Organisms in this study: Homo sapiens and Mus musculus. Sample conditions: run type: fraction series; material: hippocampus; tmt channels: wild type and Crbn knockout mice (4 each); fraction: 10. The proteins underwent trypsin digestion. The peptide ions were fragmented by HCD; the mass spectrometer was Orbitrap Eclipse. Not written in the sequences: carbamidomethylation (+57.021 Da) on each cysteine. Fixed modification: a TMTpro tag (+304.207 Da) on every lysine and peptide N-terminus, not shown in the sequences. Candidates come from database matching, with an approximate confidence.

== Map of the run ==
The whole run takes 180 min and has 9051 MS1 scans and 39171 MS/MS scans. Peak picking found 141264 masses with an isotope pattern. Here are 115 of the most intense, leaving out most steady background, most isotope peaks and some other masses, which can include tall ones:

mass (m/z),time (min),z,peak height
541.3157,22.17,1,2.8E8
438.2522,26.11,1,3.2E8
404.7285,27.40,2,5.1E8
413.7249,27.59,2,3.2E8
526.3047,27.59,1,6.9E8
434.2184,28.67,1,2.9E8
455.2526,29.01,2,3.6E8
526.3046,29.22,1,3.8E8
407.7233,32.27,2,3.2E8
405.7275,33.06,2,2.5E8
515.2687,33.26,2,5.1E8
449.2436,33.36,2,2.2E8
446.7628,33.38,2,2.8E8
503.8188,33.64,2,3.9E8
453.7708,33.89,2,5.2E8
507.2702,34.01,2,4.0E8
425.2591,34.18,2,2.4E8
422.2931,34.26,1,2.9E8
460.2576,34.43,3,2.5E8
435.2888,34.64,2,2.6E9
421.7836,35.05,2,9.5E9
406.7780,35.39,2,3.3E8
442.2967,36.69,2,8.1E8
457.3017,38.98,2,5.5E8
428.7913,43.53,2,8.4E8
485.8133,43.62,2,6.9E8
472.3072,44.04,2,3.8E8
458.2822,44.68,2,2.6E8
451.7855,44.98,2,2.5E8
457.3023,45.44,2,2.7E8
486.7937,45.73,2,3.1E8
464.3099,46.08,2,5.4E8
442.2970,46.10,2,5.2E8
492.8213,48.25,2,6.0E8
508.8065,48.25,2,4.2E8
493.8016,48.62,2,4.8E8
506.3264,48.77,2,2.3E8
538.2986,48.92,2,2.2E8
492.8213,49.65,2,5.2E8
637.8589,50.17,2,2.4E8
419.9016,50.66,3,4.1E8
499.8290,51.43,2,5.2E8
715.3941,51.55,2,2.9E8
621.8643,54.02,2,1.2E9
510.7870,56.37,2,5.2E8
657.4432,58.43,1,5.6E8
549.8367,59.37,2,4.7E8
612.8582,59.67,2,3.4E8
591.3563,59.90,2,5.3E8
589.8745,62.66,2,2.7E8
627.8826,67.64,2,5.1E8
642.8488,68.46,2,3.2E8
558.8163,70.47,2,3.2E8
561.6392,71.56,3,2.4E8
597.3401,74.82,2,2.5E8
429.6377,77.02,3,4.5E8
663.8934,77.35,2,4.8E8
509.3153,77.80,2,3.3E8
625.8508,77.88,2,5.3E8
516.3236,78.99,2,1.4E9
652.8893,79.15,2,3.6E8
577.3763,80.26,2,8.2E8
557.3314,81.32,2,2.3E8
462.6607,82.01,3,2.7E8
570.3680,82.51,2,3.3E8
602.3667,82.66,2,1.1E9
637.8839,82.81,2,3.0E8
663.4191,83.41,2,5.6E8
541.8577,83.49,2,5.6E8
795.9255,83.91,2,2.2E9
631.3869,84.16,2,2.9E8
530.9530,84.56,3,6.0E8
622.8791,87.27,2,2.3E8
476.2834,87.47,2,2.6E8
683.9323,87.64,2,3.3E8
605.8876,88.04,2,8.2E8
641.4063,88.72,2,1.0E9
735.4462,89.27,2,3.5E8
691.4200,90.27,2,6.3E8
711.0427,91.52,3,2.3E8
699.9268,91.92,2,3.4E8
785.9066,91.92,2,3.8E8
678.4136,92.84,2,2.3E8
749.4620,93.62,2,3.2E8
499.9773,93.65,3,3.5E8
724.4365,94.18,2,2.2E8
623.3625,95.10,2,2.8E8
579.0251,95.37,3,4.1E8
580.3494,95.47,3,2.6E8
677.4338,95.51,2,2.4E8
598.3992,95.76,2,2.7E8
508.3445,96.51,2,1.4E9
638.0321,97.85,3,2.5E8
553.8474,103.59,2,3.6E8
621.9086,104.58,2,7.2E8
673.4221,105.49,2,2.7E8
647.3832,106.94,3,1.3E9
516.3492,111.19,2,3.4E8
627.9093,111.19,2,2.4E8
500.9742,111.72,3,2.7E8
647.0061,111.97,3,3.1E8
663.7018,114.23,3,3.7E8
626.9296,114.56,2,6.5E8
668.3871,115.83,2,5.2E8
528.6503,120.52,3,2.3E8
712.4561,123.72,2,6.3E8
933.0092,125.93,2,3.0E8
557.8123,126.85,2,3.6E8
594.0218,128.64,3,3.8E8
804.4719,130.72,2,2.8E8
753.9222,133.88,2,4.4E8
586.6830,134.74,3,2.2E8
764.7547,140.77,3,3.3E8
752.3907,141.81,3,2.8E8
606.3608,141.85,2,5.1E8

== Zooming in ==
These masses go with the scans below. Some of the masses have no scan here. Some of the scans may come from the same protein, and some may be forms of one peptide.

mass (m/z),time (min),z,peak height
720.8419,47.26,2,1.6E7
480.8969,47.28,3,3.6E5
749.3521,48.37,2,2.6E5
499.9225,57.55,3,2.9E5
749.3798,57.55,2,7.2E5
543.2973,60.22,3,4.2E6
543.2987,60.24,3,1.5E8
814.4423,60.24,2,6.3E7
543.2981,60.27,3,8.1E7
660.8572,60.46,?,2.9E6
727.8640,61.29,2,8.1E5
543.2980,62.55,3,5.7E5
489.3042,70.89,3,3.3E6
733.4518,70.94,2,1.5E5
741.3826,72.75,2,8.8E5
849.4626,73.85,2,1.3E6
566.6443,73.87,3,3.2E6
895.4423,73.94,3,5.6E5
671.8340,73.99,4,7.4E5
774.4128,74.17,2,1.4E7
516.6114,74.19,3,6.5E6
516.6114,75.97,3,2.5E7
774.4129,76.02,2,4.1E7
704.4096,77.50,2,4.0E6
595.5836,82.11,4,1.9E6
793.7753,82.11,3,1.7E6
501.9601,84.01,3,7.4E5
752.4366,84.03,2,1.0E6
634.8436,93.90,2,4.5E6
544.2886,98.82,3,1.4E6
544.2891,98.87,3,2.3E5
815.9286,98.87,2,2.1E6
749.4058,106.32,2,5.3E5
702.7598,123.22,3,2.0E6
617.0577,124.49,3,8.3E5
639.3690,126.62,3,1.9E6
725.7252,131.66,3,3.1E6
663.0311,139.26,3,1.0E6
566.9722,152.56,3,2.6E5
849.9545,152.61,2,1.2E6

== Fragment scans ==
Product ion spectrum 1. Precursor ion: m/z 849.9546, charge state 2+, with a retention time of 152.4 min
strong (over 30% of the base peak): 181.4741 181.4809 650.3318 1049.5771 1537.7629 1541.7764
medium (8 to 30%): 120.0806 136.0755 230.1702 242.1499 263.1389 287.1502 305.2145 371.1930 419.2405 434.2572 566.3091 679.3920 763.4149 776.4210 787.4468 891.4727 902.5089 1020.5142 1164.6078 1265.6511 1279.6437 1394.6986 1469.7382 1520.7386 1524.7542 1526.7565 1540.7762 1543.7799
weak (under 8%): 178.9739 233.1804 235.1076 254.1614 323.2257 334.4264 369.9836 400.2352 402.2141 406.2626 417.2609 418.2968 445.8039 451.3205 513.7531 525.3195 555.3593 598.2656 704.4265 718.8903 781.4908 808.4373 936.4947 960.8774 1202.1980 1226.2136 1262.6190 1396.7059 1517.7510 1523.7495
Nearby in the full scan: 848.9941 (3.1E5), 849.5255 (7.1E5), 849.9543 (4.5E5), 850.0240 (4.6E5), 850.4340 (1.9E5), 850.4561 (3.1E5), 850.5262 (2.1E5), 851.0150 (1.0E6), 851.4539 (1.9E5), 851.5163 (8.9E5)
Peak labels: [(263.14, "y2 +PF"), (419.24, "y3 +R"), (566.31, "y4 +F"), (679.39, "y5 +L"), (808.44, "y6 +E"), (936.49, "y7 +Q"), (1049.58, "y8 +L"), (1164.61, "y9 +D"), (1265.65, "y10 +T"), (434.26, "b1 +E"), (650.33, "b3 +TD"), (763.41, "b4 +L"), (891.47, "b5 +Q"), (1020.51, "b6 +E"), (718.89, "b9++ +LFR"), (402.21, "y3-NH3"), (406.26, "a1"), (371.19, "int(LQE)"), (417.26, "int(LFR)"), (120.08, "immonium F"), (305.21, "tag ion")]
Leading candidate: ETDLQELFRPF, probability 0.99

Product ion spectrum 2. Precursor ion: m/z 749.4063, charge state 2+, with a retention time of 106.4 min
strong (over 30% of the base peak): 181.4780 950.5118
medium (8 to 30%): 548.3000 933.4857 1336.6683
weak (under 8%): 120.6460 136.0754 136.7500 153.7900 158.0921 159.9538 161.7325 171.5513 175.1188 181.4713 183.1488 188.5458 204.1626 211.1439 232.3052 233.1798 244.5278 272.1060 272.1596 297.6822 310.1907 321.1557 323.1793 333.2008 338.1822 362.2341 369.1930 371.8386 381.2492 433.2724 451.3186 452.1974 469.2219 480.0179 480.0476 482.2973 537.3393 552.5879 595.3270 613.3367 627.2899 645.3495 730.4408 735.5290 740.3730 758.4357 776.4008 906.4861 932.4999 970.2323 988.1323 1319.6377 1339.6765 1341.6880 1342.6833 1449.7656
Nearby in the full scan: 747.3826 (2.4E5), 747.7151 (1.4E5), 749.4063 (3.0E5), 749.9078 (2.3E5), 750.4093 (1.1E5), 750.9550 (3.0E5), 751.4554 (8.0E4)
Peak labels: [(175.12, "y1 +R"), (338.18, "y2 +Y"), (469.22, "y3 +M"), (627.29, "y5 +GT"), (740.37, "y6 +I"), (950.51, "y8 +PL"), (362.23, "b1 +G"), (433.27, "b2 +A"), (548.30, "b3 +D"), (645.35, "b4 +P"), (758.44, "b5 +L"), (158.09, "y1-NH3"), (321.16, "y2-NH3"), (452.20, "y3-NH3"), (932.50, "y8-H2O"), (933.49, "y8-NH3"), (730.44, "a5"), (183.15, "int(PL-CO)"), (211.14, "int(PL)"), (272.16, "int(IGT)"), (381.25, "int(PLIG)"), (482.30, "int(PLIGT)"), (613.34, "int(PLIGTM)"), (136.08, "immonium Y")]
Leading candidate: GADPLIGTMYR, probability 0.99

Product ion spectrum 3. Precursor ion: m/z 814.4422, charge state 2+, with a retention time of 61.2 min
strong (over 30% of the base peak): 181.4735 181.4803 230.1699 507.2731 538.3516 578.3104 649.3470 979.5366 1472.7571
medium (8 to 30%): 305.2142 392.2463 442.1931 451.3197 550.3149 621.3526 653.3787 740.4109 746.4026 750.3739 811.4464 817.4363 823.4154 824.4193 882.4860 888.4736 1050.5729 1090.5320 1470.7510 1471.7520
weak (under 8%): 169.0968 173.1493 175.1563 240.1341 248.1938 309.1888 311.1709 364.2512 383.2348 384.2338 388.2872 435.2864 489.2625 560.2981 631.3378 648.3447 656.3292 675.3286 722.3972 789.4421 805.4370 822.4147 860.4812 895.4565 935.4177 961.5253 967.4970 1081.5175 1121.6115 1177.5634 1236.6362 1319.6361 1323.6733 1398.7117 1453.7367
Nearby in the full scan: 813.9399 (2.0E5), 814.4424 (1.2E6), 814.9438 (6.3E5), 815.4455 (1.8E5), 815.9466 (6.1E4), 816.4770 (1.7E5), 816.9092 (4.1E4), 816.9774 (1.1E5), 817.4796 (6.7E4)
Peak labels: [(451.32, "y1 +K"), (538.35, "y2 +S"), (653.38, "y3 +D"), (740.41, "y4 +S"), (811.45, "y5 +A"), (882.49, "y6 +A"), (979.54, "y7 +P"), (1050.57, "y8 +A"), (1121.61, "y9 +A"), (1236.64, "y10 +D"), (392.25, "b1 +S"), (507.27, "b2 +D"), (578.31, "b3 +A"), (649.35, "b4 +A"), (746.40, "b5 +P"), (817.44, "b6 +A"), (888.47, "b7 +A"), (1090.53, "b9 +SD"), (1177.56, "b10 +S"), (722.40, "y4-H2O"), (961.53, "y7-H2O"), (489.26, "b2-H2O"), (560.30, "b3-H2O"), (631.34, "b4-H2O"), (364.25, "a1"), (550.31, "a3"), (621.35, "a4"), (789.44, "a6"), (860.48, "a7"), (805.44, "precursor-H2O++"), (169.10, "int(AP)"), (240.13, "int(AAP)"), (311.17, "int(AAPA)"), (442.19, "int(PAASD)"), (305.21, "tag ion")]
Leading candidate: SDAAPAASDSK, probability 0.99

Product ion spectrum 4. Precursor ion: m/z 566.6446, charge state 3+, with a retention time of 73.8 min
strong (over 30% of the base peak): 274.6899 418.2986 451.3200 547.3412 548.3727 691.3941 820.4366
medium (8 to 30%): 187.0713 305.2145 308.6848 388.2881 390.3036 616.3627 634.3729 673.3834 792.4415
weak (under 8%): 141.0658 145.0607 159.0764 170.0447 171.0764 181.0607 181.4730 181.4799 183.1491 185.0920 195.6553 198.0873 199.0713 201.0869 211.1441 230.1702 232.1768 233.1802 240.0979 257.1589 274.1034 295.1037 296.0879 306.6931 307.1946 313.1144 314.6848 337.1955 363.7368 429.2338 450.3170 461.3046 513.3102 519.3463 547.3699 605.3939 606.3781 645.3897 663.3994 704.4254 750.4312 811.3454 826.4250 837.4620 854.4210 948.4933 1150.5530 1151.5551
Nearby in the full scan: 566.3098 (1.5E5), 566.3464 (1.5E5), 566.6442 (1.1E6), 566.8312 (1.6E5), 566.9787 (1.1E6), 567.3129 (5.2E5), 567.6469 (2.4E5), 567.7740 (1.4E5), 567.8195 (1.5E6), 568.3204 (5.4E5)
Peak labels: [(451.32, "y1 +K"), (548.37, "y2 +P"), (274.69, "y2++"), (663.40, "y3 +D"), (750.43, "y4 +S"), (418.30, "b1 +L"), (547.34, "b2 +E"), (634.37, "b3 +S"), (691.39, "b4 +G"), (820.44, "b5 +E"), (948.49, "b6 +Q"), (1150.55, "b8 +SD"), (645.39, "y3-H2O"), (616.36, "b3-H2O"), (673.38, "b4-H2O"), (390.30, "a1"), (519.35, "a2"), (606.38, "a3"), (792.44, "a5"), (145.06, "int(SG)"), (159.08, "int(GE-CO)"), (187.07, "int(GE)"), (274.10, "int(ESG)"), (305.21, "tag ion"), (1151.56, "b8 isotope")]
Leading candidate: LESGEQSDPK, probability 0.99

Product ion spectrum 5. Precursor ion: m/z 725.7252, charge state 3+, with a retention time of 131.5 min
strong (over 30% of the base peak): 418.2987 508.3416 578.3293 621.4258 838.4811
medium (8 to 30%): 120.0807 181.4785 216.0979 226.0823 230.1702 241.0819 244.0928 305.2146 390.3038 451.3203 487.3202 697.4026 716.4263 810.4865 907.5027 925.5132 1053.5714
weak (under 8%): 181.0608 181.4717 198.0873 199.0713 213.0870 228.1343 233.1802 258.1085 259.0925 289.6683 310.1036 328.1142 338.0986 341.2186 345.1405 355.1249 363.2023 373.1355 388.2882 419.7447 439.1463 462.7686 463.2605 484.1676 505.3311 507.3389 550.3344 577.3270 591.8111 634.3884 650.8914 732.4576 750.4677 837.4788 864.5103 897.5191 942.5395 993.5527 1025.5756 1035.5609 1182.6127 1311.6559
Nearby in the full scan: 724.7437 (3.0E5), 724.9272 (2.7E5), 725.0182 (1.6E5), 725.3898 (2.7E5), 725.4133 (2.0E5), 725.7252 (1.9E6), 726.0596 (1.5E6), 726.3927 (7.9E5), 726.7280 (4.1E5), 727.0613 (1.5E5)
Peak labels: [(451.32, "y1 +K"), (508.34, "y2 +G"), (621.43, "y3 +L"), (750.47, "y4 +E"), (864.51, "y5 +N"), (993.55, "y6 +E"), (418.30, "b1 +I"), (578.33, "b2 +C"), (838.48, "b4 +FL"), (925.51, "b5 +S"), (1053.57, "b6 +Q"), (1182.61, "b7 +E"), (1311.66, "b8 +E"), (732.46, "y4-H2O"), (907.50, "b5-H2O"), (1035.56, "b6-H2O"), (390.30, "a1"), (550.33, "a2"), (697.40, "a3"), (810.49, "a4"), (897.52, "a5"), (1025.58, "a6"), (198.09, "int(SQ-H2O)"), (216.10, "int(SQ)"), (226.08, "int(EN-H2O)"), (241.08, "int(EE-H2O)"), (244.09, "int(EN)"), (258.11, "int(QE)"), (259.09, "int(EE)"), (345.14, "int(SQE)"), (355.12, "int(EEN-H2O)"), (373.14, "int(EEN)"), (120.08, "immonium F"), (305.21, "tag ion")]
Leading candidate: ICFLSQEENELGK, probability 0.99

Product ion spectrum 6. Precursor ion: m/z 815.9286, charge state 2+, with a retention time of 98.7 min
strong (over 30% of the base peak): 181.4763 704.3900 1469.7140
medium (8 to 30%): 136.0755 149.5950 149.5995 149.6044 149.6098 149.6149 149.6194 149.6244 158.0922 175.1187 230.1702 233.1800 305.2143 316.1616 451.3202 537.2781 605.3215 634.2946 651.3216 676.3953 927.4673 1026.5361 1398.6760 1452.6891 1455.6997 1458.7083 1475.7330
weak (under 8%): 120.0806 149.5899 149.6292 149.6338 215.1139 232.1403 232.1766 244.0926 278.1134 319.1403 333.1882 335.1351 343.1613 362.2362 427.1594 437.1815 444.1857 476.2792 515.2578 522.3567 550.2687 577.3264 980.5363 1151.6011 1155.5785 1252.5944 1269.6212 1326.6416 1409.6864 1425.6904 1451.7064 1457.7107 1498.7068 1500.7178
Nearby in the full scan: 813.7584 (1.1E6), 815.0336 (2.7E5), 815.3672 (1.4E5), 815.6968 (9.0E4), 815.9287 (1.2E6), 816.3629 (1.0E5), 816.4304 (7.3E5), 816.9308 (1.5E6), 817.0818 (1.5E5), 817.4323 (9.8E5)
Peak labels: [(175.12, "y1 +R"), (232.14, "y2 +G"), (333.19, "y3 +T"), (537.28, "y5 +GF"), (651.32, "y6 +N"), (927.47, "y8 +LY"), (1026.54, "y9 +V"), (1155.58, "y10 +E"), (1269.62, "y11 +N"), (362.24, "b1 +G"), (476.28, "b2 +N"), (605.32, "b3 +E"), (704.39, "b4 +V"), (980.54, "b6 +LY"), (1151.60, "b8 +NG"), (158.09, "y1-NH3"), (215.11, "y2-NH3"), (316.16, "y3-NH3"), (634.29, "y6-NH3"), (1252.59, "y11-NH3"), (577.33, "a3"), (676.40, "a4"), (319.14, "int(NGF)"), (335.14, "int(YNG)"), (343.16, "int(NEV)"), (120.08, "immonium F"), (136.08, "immonium Y"), (305.21, "tag ion")]
Leading candidate: GNEVLYNGFTGR, probability 0.99

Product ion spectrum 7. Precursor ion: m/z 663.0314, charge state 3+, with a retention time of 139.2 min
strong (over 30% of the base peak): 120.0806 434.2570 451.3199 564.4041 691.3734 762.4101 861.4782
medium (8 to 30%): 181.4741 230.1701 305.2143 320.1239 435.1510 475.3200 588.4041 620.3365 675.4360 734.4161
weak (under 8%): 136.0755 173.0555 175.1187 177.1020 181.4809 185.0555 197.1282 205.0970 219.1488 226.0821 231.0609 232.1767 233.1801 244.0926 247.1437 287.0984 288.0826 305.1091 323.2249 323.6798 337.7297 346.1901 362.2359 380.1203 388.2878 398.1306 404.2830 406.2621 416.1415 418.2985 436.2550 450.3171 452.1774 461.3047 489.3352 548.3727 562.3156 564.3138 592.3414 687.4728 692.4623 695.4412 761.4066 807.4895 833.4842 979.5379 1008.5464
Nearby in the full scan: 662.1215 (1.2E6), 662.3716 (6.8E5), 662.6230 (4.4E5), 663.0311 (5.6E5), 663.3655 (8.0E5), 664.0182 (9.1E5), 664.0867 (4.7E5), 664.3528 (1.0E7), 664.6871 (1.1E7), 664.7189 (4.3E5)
Peak labels: [(451.32, "y1 +K"), (564.40, "y2 +L"), (692.46, "y3 +Q"), (807.49, "y4 +D"), (979.54, "y6 +GD"), (434.26, "b1 +E"), (620.34, "b2 +W"), (691.37, "b3 +A"), (762.41, "b4 +A"), (861.48, "b5 +V"), (1008.55, "b6 +F"), (675.44, "y3-NH3"), (406.26, "a1"), (592.34, "a2"), (734.42, "a4"), (833.48, "a5"), (173.06, "int(GD)"), (177.10, "int(FG-CO)"), (205.10, "int(FG)"), (219.15, "int(VF-CO)"), (231.06, "int(DD)"), (244.09, "int(DQ)"), (247.14, "int(VF)"), (288.08, "int(GDD)"), (320.12, "int(FGD)"), (416.14, "int(GDDQ)"), (435.15, "int(FGDD)"), (120.08, "immonium F"), (305.21, "tag ion")]
Leading candidate: EWAAVFGDDQLK, probability 0.99

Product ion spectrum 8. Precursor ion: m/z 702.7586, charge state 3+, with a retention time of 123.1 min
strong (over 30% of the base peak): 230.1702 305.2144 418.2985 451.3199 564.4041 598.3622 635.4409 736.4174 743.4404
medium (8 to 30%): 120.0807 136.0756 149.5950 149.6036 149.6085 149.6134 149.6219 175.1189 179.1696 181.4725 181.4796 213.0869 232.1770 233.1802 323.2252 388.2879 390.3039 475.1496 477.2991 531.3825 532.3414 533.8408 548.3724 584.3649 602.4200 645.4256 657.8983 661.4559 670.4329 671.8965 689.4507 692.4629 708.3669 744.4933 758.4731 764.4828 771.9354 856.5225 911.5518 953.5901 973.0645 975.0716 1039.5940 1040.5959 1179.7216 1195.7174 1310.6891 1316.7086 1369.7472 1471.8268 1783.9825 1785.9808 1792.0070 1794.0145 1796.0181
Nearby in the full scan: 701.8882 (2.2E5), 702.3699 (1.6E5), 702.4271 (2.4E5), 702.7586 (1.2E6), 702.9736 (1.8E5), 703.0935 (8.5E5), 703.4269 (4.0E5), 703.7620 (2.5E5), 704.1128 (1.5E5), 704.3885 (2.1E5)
Peak labels: [(451.32, "y1 +K"), (564.40, "y2 +L"), (635.44, "y3 +A"), (764.48, "y4 +E"), (911.55, "y5 +F"), (1040.60, "y6 +E"), (1369.75, "y9 +SEL"), (953.59, "b3 +KSE"), (477.30, "b3++"), (533.84, "b4++ +L"), (1195.72, "b5 +E"), (598.36, "b5++"), (671.90, "b6++ +F"), (1471.83, "b7 +E"), (736.42, "b7++"), (771.94, "b8++ +A"), (120.08, "immonium F"), (305.21, "tag ion")]
Leading candidate: KSELEFEALK, probability 0.99

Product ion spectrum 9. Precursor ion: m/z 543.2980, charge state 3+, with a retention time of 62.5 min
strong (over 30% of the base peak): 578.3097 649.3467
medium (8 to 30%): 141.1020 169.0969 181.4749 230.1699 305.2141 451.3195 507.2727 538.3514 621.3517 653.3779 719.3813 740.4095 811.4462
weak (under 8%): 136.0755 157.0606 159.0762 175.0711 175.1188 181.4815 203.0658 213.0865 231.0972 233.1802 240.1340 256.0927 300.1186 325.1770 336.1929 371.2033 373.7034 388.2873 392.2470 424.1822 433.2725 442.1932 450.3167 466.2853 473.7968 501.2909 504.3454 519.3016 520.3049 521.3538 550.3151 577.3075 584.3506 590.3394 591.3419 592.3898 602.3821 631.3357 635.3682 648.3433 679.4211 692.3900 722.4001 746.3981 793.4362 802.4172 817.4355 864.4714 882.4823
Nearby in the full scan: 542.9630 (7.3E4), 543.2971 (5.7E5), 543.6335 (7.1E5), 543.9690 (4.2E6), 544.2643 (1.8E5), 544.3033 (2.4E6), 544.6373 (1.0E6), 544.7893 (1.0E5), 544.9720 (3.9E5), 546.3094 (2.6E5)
Same neutral mass as scan 3, in a different charge state. The peaks in common include scan 3's b5, b6, y1, y2, y3, y4, y5 and y6.
Peak labels: [(451.32, "y1 +K"), (538.35, "y2 +S"), (653.38, "y3 +D"), (740.41, "y4 +S"), (811.45, "y5 +A"), (882.48, "y6 +A"), (392.25, "b1 +S"), (507.27, "b2 +D"), (578.31, "b3 +A"), (649.35, "b4 +A"), (746.40, "b5 +P"), (817.44, "b6 +A"), (635.37, "y3-H2O"), (722.40, "y4-H2O"), (793.44, "y5-H2O"), (864.47, "y6-H2O"), (631.34, "b4-H2O"), (550.32, "a3"), (621.35, "a4"), (141.10, "int(AP-CO)"), (159.08, "int(AS)"), (169.10, "int(AP)"), (175.07, "int(SD-CO)"), (203.07, "int(SD)"), (240.13, "int(AAP)"), (442.19, "int(PAASD)"), (305.21, "tag ion")]
Leading candidate: SDAAPAASDSK, probability 0.99

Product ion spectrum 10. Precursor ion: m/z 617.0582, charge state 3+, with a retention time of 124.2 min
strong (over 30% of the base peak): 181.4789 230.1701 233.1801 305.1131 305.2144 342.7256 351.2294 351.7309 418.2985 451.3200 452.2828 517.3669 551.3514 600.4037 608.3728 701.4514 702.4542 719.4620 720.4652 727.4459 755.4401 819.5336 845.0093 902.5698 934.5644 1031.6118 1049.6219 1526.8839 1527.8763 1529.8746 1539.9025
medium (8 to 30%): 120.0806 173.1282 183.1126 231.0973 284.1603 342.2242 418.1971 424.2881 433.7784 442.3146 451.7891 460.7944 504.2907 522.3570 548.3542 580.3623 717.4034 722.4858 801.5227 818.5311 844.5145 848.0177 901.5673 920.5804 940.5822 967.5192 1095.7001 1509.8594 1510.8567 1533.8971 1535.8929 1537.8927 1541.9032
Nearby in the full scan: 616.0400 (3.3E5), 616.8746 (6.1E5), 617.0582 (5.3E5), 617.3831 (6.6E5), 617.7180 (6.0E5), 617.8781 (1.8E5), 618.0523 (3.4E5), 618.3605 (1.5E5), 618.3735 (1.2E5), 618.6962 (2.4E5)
Peak labels: [(451.32, "y1 +K"), (580.36, "y2 +E"), (418.30, "b1 +I"), (717.40, "b3-NH3"), (305.21, "tag ion")]
Leading candidate: ICRPLLIVEK, probability 0.90
Looks chimeric with: FVGFPDKK [z=3] - b2 551.35, b3 608.37, b4 755.44, b6 967.52, y4 1095.70

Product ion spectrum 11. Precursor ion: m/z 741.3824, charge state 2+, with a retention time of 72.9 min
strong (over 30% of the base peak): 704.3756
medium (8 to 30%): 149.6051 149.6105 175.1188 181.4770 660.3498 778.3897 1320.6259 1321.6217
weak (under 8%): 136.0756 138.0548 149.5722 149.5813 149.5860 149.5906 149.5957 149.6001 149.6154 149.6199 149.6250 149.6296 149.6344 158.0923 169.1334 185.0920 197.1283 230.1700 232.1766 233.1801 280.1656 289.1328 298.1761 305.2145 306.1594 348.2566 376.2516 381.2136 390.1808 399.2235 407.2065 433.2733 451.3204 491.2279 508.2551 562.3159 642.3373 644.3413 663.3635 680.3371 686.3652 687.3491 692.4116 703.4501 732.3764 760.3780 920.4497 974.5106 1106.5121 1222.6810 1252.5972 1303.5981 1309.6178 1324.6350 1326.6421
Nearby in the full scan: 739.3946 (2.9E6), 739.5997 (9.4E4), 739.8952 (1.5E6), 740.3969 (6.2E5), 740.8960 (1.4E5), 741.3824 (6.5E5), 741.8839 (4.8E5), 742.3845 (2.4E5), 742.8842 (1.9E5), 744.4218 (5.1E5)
Peak labels: [(175.12, "y1 +R"), (306.16, "y2 +M"), (407.21, "y3 +T"), (508.26, "y4 +T"), (704.38, "y6 +PV"), (920.45, "y8 +TD"), (1106.51, "y10 +GE"), (376.25, "b1 +A"), (433.27, "b2 +G"), (562.32, "b3 +E"), (663.36, "b4 +T"), (778.39, "b5 +D"), (974.51, "b7 +PV"), (158.09, "y1-NH3"), (289.13, "y2-NH3"), (390.18, "y3-NH3"), (491.23, "y4-NH3"), (686.37, "y6-H2O"), (687.35, "y6-NH3"), (760.38, "b5-H2O"), (348.26, "a1"), (732.38, "precursor-H2O++"), (169.13, "int(PV-CO)"), (197.13, "int(PV)"), (280.17, "int(PVT-H2O)"), (298.18, "int(PVT)"), (399.22, "int(PVTT)"), (305.21, "tag ion")]
Leading candidate: AGETDPVTTMR, probability 0.99

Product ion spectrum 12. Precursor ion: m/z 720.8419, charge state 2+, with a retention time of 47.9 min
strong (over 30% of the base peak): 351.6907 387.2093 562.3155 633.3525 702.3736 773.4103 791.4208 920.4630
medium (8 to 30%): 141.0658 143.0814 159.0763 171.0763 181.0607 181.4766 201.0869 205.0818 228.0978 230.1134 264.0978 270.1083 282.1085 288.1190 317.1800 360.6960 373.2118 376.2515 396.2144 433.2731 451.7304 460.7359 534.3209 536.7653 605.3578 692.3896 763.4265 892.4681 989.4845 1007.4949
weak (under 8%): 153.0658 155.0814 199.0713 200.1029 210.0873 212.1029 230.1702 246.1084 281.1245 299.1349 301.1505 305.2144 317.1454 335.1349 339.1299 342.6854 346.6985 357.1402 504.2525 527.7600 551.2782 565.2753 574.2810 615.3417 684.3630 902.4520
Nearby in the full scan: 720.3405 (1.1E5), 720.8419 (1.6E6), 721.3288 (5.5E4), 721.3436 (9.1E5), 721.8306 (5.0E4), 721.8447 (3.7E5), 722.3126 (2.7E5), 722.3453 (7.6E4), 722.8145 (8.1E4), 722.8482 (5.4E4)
Peak labels: [(205.08, "y2 +AD"), (376.25, "b1 +A"), (433.27, "b2 +G"), (562.32, "b3 +E"), (633.35, "b4 +A"), (791.42, "b6 +SA"), (920.46, "b7 +E"), (1007.49, "b8 +S"), (615.34, "b4-H2O"), (702.37, "b5-H2O"), (773.41, "b6-H2O"), (902.45, "b7-H2O"), (989.48, "b8-H2O"), (534.32, "a3"), (605.36, "a4"), (763.43, "a6"), (892.47, "a7"), (141.07, "int(AS-H2O)"), (143.08, "int(AA)"), (159.08, "int(AS)"), (200.10, "int(GAA)"), (201.09, "int(EA)"), (212.10, "int(ASA-H2O)"), (228.10, "int(STG-H2O)"), (230.11, "int(ASA)"), (246.11, "int(STG)"), (270.11, "int(EAS-H2O)"), (288.12, "int(EAS)"), (301.15, "int(TGAA)"), (317.15, "int(STGA)"), (305.21, "tag ion")]
Leading candidate: AGEASAESTGAAD, probability 0.99

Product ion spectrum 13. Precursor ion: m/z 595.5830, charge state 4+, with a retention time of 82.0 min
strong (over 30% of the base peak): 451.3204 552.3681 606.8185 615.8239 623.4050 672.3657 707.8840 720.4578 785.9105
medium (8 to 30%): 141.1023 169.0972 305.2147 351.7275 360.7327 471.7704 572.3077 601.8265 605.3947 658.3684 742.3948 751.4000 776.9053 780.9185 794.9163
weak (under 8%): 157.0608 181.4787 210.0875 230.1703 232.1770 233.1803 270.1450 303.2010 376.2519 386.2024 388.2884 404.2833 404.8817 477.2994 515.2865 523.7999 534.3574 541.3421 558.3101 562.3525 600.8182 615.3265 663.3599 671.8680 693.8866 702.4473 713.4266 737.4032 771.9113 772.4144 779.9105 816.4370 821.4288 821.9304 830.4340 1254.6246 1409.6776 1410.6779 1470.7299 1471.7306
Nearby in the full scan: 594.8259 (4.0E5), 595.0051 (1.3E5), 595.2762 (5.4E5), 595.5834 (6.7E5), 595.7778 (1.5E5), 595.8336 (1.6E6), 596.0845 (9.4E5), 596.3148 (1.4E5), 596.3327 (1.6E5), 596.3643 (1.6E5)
Peak labels: [(451.32, "y1 +K"), (552.37, "y2 +T"), (623.41, "y3 +A"), (720.46, "y4 +P"), (360.73, "y4++"), (776.91, "y13++"), (376.25, "b1 +A"), (477.30, "b2 +T"), (471.77, "b6++"), (515.29, "b7++ +S"), (572.31, "b8++ +N"), (615.82, "b9++ +S"), (672.37, "b10++ +L"), (707.88, "b11++ +A"), (751.40, "b12++ +S"), (794.92, "b13++ +S"), (830.43, "b14++ +A"), (534.36, "y2-H2O"), (605.39, "y3-H2O"), (303.20, "y3-H2O++"), (702.45, "y4-H2O"), (351.73, "y4-H2O++"), (816.44, "y14-H2O++"), (713.43, "b4-NH3"), (606.82, "b9-H2O++"), (663.36, "b10-H2O++"), (742.39, "b12-H2O++"), (785.91, "b13-H2O++"), (821.43, "b14-H2O++"), (141.10, "int(AP-CO)"), (169.10, "int(AP)"), (270.15, "int(PAT)"), (386.20, "int(NSLA)"), (305.21, "tag ion"), (821.93, "b14-H2O++ isotope")]
Leading candidate: ATPRPDSNSLASSAPATK, probability 0.99

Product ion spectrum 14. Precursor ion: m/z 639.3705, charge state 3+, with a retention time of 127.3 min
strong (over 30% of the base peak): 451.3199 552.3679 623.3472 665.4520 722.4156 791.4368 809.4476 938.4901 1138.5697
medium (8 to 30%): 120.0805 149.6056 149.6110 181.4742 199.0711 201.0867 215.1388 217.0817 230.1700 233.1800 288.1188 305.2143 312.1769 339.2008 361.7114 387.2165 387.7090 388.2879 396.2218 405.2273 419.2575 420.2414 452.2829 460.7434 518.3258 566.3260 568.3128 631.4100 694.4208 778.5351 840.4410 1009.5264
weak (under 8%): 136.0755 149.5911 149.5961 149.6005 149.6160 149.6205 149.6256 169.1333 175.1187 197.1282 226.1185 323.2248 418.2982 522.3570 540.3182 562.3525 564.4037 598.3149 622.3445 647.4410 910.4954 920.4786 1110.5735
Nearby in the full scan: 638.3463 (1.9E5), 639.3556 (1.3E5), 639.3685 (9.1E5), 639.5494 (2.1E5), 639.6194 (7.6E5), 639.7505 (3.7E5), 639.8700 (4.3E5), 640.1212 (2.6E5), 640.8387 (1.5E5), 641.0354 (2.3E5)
Peak labels: [(451.32, "y1 +K"), (552.37, "y2 +T"), (665.45, "y3 +L"), (778.54, "y4 +L"), (452.28, "b1 +F"), (566.33, "b2 +N"), (623.35, "b3 +G"), (722.42, "b4 +V"), (809.45, "b5 +S"), (938.49, "b6 +E"), (1009.53, "b7 +A"), (1138.57, "b8 +E"), (647.44, "y3-H2O"), (791.44, "b5-H2O"), (920.48, "b6-H2O"), (694.42, "a4"), (910.50, "a6"), (1110.57, "a8"), (197.13, "int(LT-H2O)"), (199.07, "int(SE-H2O)"), (201.09, "int(EA)"), (215.14, "int(LT)"), (217.08, "int(SE)"), (288.12, "int(SEA)"), (120.08, "immonium F"), (305.21, "tag ion")]
Leading candidate: FNGVSEAELLTK, probability 0.99

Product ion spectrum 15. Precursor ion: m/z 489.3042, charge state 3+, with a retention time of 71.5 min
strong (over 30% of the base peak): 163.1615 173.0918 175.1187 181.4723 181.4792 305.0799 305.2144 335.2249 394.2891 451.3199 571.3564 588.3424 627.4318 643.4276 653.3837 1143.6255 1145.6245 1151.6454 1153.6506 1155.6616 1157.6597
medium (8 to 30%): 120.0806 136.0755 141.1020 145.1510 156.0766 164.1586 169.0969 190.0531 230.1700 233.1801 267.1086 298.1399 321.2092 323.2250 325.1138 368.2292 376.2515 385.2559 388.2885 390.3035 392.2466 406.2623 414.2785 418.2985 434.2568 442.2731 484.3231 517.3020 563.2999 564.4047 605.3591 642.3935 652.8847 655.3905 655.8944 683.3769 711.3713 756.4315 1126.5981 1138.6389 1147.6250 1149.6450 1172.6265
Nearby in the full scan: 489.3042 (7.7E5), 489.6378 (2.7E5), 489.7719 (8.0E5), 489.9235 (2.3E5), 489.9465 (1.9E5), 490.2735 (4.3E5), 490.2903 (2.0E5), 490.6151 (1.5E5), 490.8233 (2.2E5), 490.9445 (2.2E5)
Peak labels: [(451.32, "y1 +K"), (564.40, "y2 +L"), (392.25, "b1 +S"), (605.36, "b3 +GR"), (588.34, "b3-NH3"), (756.43, "b5-NH3"), (305.21, "tag ion")]
Leading candidate: SGRPAELK, probability 0.90

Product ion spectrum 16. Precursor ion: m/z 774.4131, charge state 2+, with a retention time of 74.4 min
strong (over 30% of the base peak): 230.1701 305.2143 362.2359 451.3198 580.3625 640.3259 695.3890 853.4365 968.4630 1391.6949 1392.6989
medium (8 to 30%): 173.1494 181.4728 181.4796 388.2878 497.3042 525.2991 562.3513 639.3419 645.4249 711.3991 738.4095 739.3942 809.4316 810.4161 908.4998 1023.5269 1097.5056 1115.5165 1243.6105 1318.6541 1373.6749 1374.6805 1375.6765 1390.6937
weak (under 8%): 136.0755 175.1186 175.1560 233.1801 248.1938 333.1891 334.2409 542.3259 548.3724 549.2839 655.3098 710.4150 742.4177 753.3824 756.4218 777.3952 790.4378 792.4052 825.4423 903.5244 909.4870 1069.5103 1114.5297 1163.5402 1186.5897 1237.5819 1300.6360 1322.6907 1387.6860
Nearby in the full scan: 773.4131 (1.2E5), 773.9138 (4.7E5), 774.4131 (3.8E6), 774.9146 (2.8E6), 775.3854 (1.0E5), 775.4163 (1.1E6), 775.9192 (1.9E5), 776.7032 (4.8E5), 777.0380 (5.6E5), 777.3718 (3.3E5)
Peak labels: [(451.32, "y1 +K"), (580.36, "y2 +E"), (695.39, "y3 +D"), (809.43, "y4 +N"), (908.50, "y5 +V"), (1023.53, "y6 +N(+0.98)"), (1186.59, "y7 +Y"), (362.24, "b1 +G"), (525.30, "b2 +Y"), (640.33, "b3 +N(+0.98)"), (739.39, "b4 +V"), (853.44, "b5 +N"), (968.46, "b6 +D"), (1097.51, "b7 +E"), (562.35, "y2-H2O"), (792.41, "y4-NH3"), (334.24, "a1"), (497.30, "a2"), (711.40, "a4"), (825.44, "a5"), (1069.51, "a7"), (136.08, "immonium Y"), (305.21, "tag ion")]
Leading candidate: GYN(+0.98)VNDEK, probability 0.95

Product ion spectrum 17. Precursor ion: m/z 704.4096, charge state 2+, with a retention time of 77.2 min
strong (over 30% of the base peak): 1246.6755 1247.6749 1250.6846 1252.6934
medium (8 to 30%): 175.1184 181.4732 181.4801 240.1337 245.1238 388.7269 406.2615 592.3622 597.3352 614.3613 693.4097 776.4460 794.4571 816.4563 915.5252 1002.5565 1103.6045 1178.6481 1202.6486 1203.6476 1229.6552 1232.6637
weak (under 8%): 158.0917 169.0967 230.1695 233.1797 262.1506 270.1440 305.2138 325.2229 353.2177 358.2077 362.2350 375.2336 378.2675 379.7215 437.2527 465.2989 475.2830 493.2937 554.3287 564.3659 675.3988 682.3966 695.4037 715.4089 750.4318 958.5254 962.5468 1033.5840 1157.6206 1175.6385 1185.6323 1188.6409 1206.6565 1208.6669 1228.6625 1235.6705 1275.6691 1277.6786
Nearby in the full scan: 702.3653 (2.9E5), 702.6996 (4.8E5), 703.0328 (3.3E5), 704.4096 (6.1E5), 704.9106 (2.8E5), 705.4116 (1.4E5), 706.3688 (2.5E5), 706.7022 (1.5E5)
Peak labels: [(175.12, "y1 +R"), (262.15, "y2 +S"), (375.23, "y3 +L"), (614.36, "y6 +PAA"), (715.41, "y7 +T"), (358.21, "y7++"), (816.46, "y8 +T"), (915.53, "y9 +V"), (1002.56, "y10 +S"), (406.26, "b1 +T"), (493.29, "b2 +S"), (592.36, "b3 +V"), (693.41, "b4 +T"), (794.46, "b5 +T"), (962.55, "b7 +PA"), (1033.58, "b8 +A"), (158.09, "y1-NH3"), (245.12, "y2-NH3"), (597.34, "y6-NH3"), (475.28, "b2-H2O"), (675.40, "b4-H2O"), (776.45, "b5-H2O"), (378.27, "a1"), (465.30, "a2"), (564.37, "a3"), (695.40, "precursor-H2O++"), (240.13, "int(PAA)"), (270.14, "int(TPA)"), (353.22, "int(PAAL)"), (305.21, "tag ion")]
Leading candidate: TSVTTPAALSR, probability 0.99

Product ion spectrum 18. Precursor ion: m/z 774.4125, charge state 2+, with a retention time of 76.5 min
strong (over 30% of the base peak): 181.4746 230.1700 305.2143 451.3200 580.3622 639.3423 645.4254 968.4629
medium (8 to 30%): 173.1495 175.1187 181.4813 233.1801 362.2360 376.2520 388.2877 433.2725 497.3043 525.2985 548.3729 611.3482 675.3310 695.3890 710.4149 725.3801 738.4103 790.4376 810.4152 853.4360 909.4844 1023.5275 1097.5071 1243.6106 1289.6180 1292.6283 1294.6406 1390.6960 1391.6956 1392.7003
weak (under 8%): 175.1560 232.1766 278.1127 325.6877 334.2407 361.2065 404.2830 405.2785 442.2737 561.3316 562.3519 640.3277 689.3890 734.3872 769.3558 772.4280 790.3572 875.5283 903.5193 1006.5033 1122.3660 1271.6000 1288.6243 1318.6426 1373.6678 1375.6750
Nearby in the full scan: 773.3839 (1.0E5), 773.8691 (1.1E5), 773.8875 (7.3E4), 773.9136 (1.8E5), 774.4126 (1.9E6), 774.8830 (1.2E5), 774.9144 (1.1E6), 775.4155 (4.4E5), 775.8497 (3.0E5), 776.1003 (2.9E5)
Same precursor as scan 16, but 2 min later. A modification may sit on another residue here, which would move the fragments between the two sites. Shared peaks include that scan's b2, b5, b6, b7, y1, y2, y3 and y6.
Peak labels: [(451.32, "y1 +K"), (580.36, "y2 +E"), (695.39, "y3 +D"), (810.42, "y4 +N(+0.98)"), (909.48, "y5 +V"), (1023.53, "y6 +N"), (362.24, "b1 +G"), (525.30, "b2 +Y"), (639.34, "b3 +N"), (738.41, "b4 +V"), (853.44, "b5 +N(+0.98)"), (968.46, "b6 +D"), (1097.51, "b7 +E"), (562.35, "y2-H2O"), (1006.50, "y6-NH3"), (334.24, "a1"), (497.30, "a2"), (611.35, "a3"), (710.41, "a4"), (305.21, "tag ion")]
Leading candidate: GYNVN(+0.98)DEK, probability 0.99

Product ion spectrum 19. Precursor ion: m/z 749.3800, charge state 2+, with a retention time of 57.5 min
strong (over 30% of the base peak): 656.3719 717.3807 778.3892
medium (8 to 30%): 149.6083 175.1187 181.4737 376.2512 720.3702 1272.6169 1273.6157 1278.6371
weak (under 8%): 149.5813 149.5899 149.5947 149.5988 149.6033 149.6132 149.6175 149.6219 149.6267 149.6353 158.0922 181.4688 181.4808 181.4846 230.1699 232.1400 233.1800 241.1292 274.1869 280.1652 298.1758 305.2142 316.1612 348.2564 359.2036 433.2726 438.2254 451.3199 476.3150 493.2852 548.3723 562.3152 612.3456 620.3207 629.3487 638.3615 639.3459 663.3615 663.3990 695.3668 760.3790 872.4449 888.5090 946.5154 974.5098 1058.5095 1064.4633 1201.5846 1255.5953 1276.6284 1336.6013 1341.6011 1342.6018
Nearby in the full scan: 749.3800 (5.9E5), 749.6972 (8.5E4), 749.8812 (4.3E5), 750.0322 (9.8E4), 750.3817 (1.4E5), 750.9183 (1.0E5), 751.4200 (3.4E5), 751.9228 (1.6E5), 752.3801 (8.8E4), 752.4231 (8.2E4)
Compared with scan 11, the neutral mass is about 16.00 Da heavier. The peaks in common include scan 11's b1, b2, b3, b4, b5, b7 and y1. Moved by the same mass: that scan's y6 to 720.37.
Peak labels: [(175.12, "y1 +R"), (720.37, "y6"), (376.25, "b1 +A"), (433.27, "b2 +G"), (562.32, "b3 +E"), (663.36, "b4 +T"), (778.39, "b5 +D"), (974.51, "b7 +PV"), (158.09, "y1-NH3"), (359.20, "y3-CH4SO"), (656.37, "y6-CH4SO"), (872.44, "y8-CH4SO"), (1058.51, "y10-CH4SO"), (760.38, "b5-H2O"), (348.26, "a1"), (946.52, "a7"), (717.38, "precursor-CH4SO++"), (280.17, "int(PVT-H2O)"), (298.18, "int(PVT)"), (305.21, "tag ion")]
Leading candidate: AGETDPVTTM(+15.99)R, probability 0.99

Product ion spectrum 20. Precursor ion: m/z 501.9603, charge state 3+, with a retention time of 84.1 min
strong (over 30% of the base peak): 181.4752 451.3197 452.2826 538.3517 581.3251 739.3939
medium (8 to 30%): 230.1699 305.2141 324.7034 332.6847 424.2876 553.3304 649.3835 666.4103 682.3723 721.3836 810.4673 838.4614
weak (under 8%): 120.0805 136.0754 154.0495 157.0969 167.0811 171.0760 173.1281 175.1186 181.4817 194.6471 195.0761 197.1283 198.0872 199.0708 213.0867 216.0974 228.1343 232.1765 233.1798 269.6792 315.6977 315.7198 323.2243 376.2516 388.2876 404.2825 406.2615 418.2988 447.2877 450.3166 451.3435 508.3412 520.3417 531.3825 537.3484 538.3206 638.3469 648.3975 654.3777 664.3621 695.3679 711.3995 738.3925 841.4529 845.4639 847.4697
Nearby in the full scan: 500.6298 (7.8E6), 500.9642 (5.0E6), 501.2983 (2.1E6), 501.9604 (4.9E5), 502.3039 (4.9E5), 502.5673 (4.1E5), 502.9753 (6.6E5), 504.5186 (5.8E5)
Peak labels: [(451.32, "y1 +K"), (538.35, "y2 +S"), (269.68, "y2++"), (666.41, "y3 +Q"), (452.28, "b1 +F"), (581.33, "b2 +E"), (682.37, "b3 +T"), (739.39, "b4 +G"), (838.46, "b5 +V"), (520.34, "y2-H2O"), (648.40, "y3-H2O"), (649.38, "y3-NH3"), (324.70, "y3-H2O++"), (664.36, "b3-H2O"), (721.38, "b4-H2O"), (424.29, "a1"), (553.33, "a2"), (654.38, "a3"), (711.40, "a4"), (810.47, "a5"), (157.10, "int(GV)"), (198.09, "int(QS-H2O)"), (216.10, "int(QS)"), (228.13, "int(VQ)"), (120.08, "immonium F"), (305.21, "tag ion")]
Leading candidate: FETGVQSK, probability 0.99

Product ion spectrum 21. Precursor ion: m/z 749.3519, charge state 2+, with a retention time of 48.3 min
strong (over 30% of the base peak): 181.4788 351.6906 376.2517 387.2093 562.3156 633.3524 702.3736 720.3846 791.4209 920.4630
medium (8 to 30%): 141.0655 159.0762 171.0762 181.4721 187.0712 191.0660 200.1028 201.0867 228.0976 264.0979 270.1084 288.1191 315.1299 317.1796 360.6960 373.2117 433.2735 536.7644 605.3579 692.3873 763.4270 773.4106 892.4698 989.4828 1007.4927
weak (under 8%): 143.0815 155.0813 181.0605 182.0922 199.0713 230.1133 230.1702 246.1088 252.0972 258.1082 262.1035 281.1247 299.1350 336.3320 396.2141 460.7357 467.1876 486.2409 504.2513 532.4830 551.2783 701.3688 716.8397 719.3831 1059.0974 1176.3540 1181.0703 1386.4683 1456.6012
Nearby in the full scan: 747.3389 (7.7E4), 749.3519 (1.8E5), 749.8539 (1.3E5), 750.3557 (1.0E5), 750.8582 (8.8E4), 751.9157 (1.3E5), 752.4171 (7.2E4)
Compared with scan 12, the neutral mass is about 57.02 Da heavier. Shared peaks include scan 12's b1, b2, b3, b4, b6, b7 and b8. Shifted by that mass: scan 12's y2 to 262.10 (y3 here).
Peak labels: [(191.07, "y2 +DG"), (262.10, "y3 +A"), (376.25, "b1 +A"), (433.27, "b2 +G"), (562.32, "b3 +E"), (633.35, "b4 +A"), (720.38, "b5 +S"), (791.42, "b6 +A"), (920.46, "b7 +E"), (1007.49, "b8 +S"), (315.13, "y4-H2O"), (702.37, "b5-H2O"), (773.41, "b6-H2O"), (989.48, "b8-H2O"), (605.36, "a4"), (692.39, "a5"), (763.43, "a6"), (892.47, "a7"), (141.07, "int(AS-H2O)"), (143.08, "int(AA)"), (159.08, "int(AS)"), (187.07, "int(GE)"), (200.10, "int(GAA)"), (201.09, "int(EA)"), (228.10, "int(STG-H2O)"), (230.11, "int(ASA)"), (246.11, "int(STG)"), (258.11, "int(GEA)"), (270.11, "int(EAS-H2O)"), (288.12, "int(EAS)")]
Leading candidate: AGEASAESTGAADG, probability 0.99

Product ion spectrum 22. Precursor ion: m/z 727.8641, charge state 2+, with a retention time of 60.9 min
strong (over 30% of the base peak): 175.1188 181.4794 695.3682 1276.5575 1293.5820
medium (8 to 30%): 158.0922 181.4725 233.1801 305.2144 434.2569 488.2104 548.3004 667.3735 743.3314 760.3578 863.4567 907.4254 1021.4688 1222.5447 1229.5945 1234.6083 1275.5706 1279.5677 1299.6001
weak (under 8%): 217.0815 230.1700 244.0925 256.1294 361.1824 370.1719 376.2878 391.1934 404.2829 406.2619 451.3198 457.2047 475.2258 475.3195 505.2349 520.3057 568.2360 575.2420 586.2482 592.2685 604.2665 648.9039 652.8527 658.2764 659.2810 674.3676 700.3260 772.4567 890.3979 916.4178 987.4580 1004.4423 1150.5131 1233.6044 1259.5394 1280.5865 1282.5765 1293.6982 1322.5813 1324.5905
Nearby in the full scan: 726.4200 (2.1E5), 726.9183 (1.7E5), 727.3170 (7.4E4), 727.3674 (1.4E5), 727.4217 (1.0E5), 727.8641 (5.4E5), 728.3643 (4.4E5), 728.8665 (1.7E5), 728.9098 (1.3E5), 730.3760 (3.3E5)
Peak labels: [(175.12, "y1 +R"), (391.19, "y3 +SE"), (505.23, "y4 +N"), (592.27, "y5 +S"), (760.36, "y7 +PA"), (907.43, "y8 +F"), (1021.47, "y9 +N"), (434.26, "b1 +E"), (548.30, "b2 +N"), (695.37, "b3 +F"), (863.46, "b5 +PA"), (158.09, "y1-NH3"), (488.21, "y4-NH3"), (575.24, "y5-NH3"), (743.33, "y7-NH3"), (890.40, "y8-NH3"), (1004.44, "y9-NH3"), (406.26, "a1"), (520.31, "a2"), (667.37, "a3"), (256.13, "int(PAS)"), (370.17, "int(PASN)"), (457.20, "int(PASNS)"), (586.25, "int(PASNSE)"), (305.21, "tag ion")]
Leading candidate: ENFPASNSER, probability 0.99

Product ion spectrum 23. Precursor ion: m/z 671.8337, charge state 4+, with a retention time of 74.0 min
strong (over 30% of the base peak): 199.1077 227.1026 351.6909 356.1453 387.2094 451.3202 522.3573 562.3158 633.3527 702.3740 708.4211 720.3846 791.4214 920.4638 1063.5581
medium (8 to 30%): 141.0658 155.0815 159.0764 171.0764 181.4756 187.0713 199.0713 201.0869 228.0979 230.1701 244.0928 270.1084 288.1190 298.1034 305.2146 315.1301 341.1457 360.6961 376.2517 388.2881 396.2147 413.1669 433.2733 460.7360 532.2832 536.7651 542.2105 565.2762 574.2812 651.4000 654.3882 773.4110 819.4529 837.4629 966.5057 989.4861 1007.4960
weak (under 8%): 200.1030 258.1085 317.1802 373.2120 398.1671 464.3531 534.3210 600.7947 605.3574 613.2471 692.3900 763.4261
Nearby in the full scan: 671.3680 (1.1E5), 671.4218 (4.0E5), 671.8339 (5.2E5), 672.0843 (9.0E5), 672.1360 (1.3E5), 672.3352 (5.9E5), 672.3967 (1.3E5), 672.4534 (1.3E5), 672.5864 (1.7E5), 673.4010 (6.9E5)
Against scan 21, the neutral mass is about 1186.62 Da heavier. Recurring here: that scan's b1, b2, b3, b4, b5, b6, b7 and b8.
Peak labels: [(451.32, "y1 +K"), (522.36, "y2 +A"), (651.40, "y3 +E"), (708.42, "y4 +G"), (837.46, "y5 +E"), (966.51, "y6 +E"), (1063.56, "y7 +P"), (532.28, "y7++"), (376.25, "b1 +A"), (433.27, "b2 +G"), (562.32, "b3 +E"), (633.35, "b4 +A"), (720.38, "b5 +S"), (791.42, "b6 +A"), (920.46, "b7 +E"), (1007.50, "b8 +S"), (819.45, "y5-H2O"), (702.37, "b5-H2O"), (773.41, "b6-H2O"), (989.49, "b8-H2O"), (534.32, "a3"), (605.36, "a4"), (692.39, "a5"), (763.43, "a6"), (141.07, "int(AS-H2O)"), (159.08, "int(AS)"), (187.07, "int(GE)"), (199.11, "int(PE-CO)"), (200.10, "int(GAA)"), (201.09, "int(EA)"), (227.10, "int(PE)"), (244.09, "int(ADG)"), (258.11, "int(GEA)"), (270.11, "int(EAS-H2O)"), (288.12, "int(EAS)"), (315.13, "int(GAAD)"), (356.15, "int(PEE)"), (413.17, "int(PEEG)"), (542.21, "int(PEEGE)"), (613.25, "int(PEEGEA)"), (305.21, "tag ion")]
Leading candidate: AGEASAESTGAADGAAPEEGEAK, probability 0.99

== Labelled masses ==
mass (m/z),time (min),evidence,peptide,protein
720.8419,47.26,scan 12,AGEASAESTGAAD,Basp1
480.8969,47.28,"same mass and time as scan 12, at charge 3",AGEASAESTGAAD,Basp1
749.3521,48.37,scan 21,AGEASAESTGAADG,Basp1
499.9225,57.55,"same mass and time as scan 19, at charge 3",AGETDPVTTM(+15.99)R,Hagh
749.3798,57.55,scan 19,AGETDPVTTM(+15.99)R,Hagh
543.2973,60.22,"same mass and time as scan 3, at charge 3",SDAAPAASDSK,Basp1
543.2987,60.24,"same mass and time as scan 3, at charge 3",SDAAPAASDSK,Basp1
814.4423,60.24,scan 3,SDAAPAASDSK,Basp1
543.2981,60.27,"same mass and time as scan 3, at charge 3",SDAAPAASDSK,Basp1
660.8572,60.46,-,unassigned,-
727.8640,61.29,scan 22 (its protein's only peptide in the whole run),ENFPASNSER,Unc13c (rests on one peptide)
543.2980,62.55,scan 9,SDAAPAASDSK,Basp1
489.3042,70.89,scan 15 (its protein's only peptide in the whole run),SGRPAELK,Camsap1 (rests on one peptide)
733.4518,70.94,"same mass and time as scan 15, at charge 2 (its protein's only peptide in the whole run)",SGRPAELK,Camsap1 (rests on one peptide)
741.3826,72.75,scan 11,AGETDPVTTMR,Hagh
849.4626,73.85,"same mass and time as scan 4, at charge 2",LESGEQSDPK,Tcof1
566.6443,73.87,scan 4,LESGEQSDPK,Tcof1
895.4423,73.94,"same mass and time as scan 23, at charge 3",AGEASAESTGAADGAAPEEGEAK,Basp1
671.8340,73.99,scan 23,AGEASAESTGAADGAAPEEGEAK,Basp1
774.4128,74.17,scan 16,GYN(+0.98)VNDEK,Basp1
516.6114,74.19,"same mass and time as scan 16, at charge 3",GYN(+0.98)VNDEK,Basp1
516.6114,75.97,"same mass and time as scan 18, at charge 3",GYNVN(+0.98)DEK,Basp1
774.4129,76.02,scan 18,GYNVN(+0.98)DEK,Basp1
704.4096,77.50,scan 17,TSVTTPAALSR,Tcof1
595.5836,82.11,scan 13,ATPRPDSNSLASSAPATK,Tcof1
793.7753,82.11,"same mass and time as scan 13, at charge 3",ATPRPDSNSLASSAPATK,Tcof1
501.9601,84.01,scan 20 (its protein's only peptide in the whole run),FETGVQSK,Jcad (rests on one peptide)
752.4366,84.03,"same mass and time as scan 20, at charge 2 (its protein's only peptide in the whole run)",FETGVQSK,Jcad (rests on one peptide)
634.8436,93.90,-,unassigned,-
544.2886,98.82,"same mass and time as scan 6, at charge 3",GNEVLYNGFTGR,Polr2b
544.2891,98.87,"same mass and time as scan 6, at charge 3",GNEVLYNGFTGR,Polr2b
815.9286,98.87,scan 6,GNEVLYNGFTGR,Polr2b
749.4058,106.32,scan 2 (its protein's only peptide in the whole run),GADPLIGTMYR,Abtb3 (rests on one peptide)
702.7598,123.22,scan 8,KSELEFEALK,Wdr44
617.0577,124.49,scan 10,ICRPLLIVEK,Polr2b
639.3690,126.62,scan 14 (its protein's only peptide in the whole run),FNGVSEAELLTK,Tdg (rests on one peptide)
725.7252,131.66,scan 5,ICFLSQEENELGK,Ica1
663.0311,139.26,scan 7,EWAAVFGDDQLK,Ica1
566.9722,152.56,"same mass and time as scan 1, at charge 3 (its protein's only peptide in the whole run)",ETDLQELFRPF,Eif3g (rests on one peptide)
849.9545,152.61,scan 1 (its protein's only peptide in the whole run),ETDLQELFRPF,Eif3g (rests on one peptide)

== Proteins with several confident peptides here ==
- Scans 3, 9, 12, 16, 18, 21 and 23: 5 peptides of Brain acid soluble protein 1 (Basp1, Q91XV3). These scans cover residues 11-18, 124-146 and 160-170 of its 226 residues.
- Scans 4, 13 and 17: 3 peptides of Treacle protein (Tcof1, O08784). These scans cover residues 905-915, 1065-1082 and 1261-1270 of its 1320 residues.
- Scans 5 and 7: 2 peptides of Islet cell autoantigen 1 (Ica1, P97411). These scans cover residues 83-95 and 388-399 of its 478 residues.
- Scans 6 and 10: 2 peptides of DNA-directed RNA polymerase II subunit RPB2 (Polr2b, Q8CFI7). These scans cover residues 621-630 and 1024-1035 of its 1174 residues.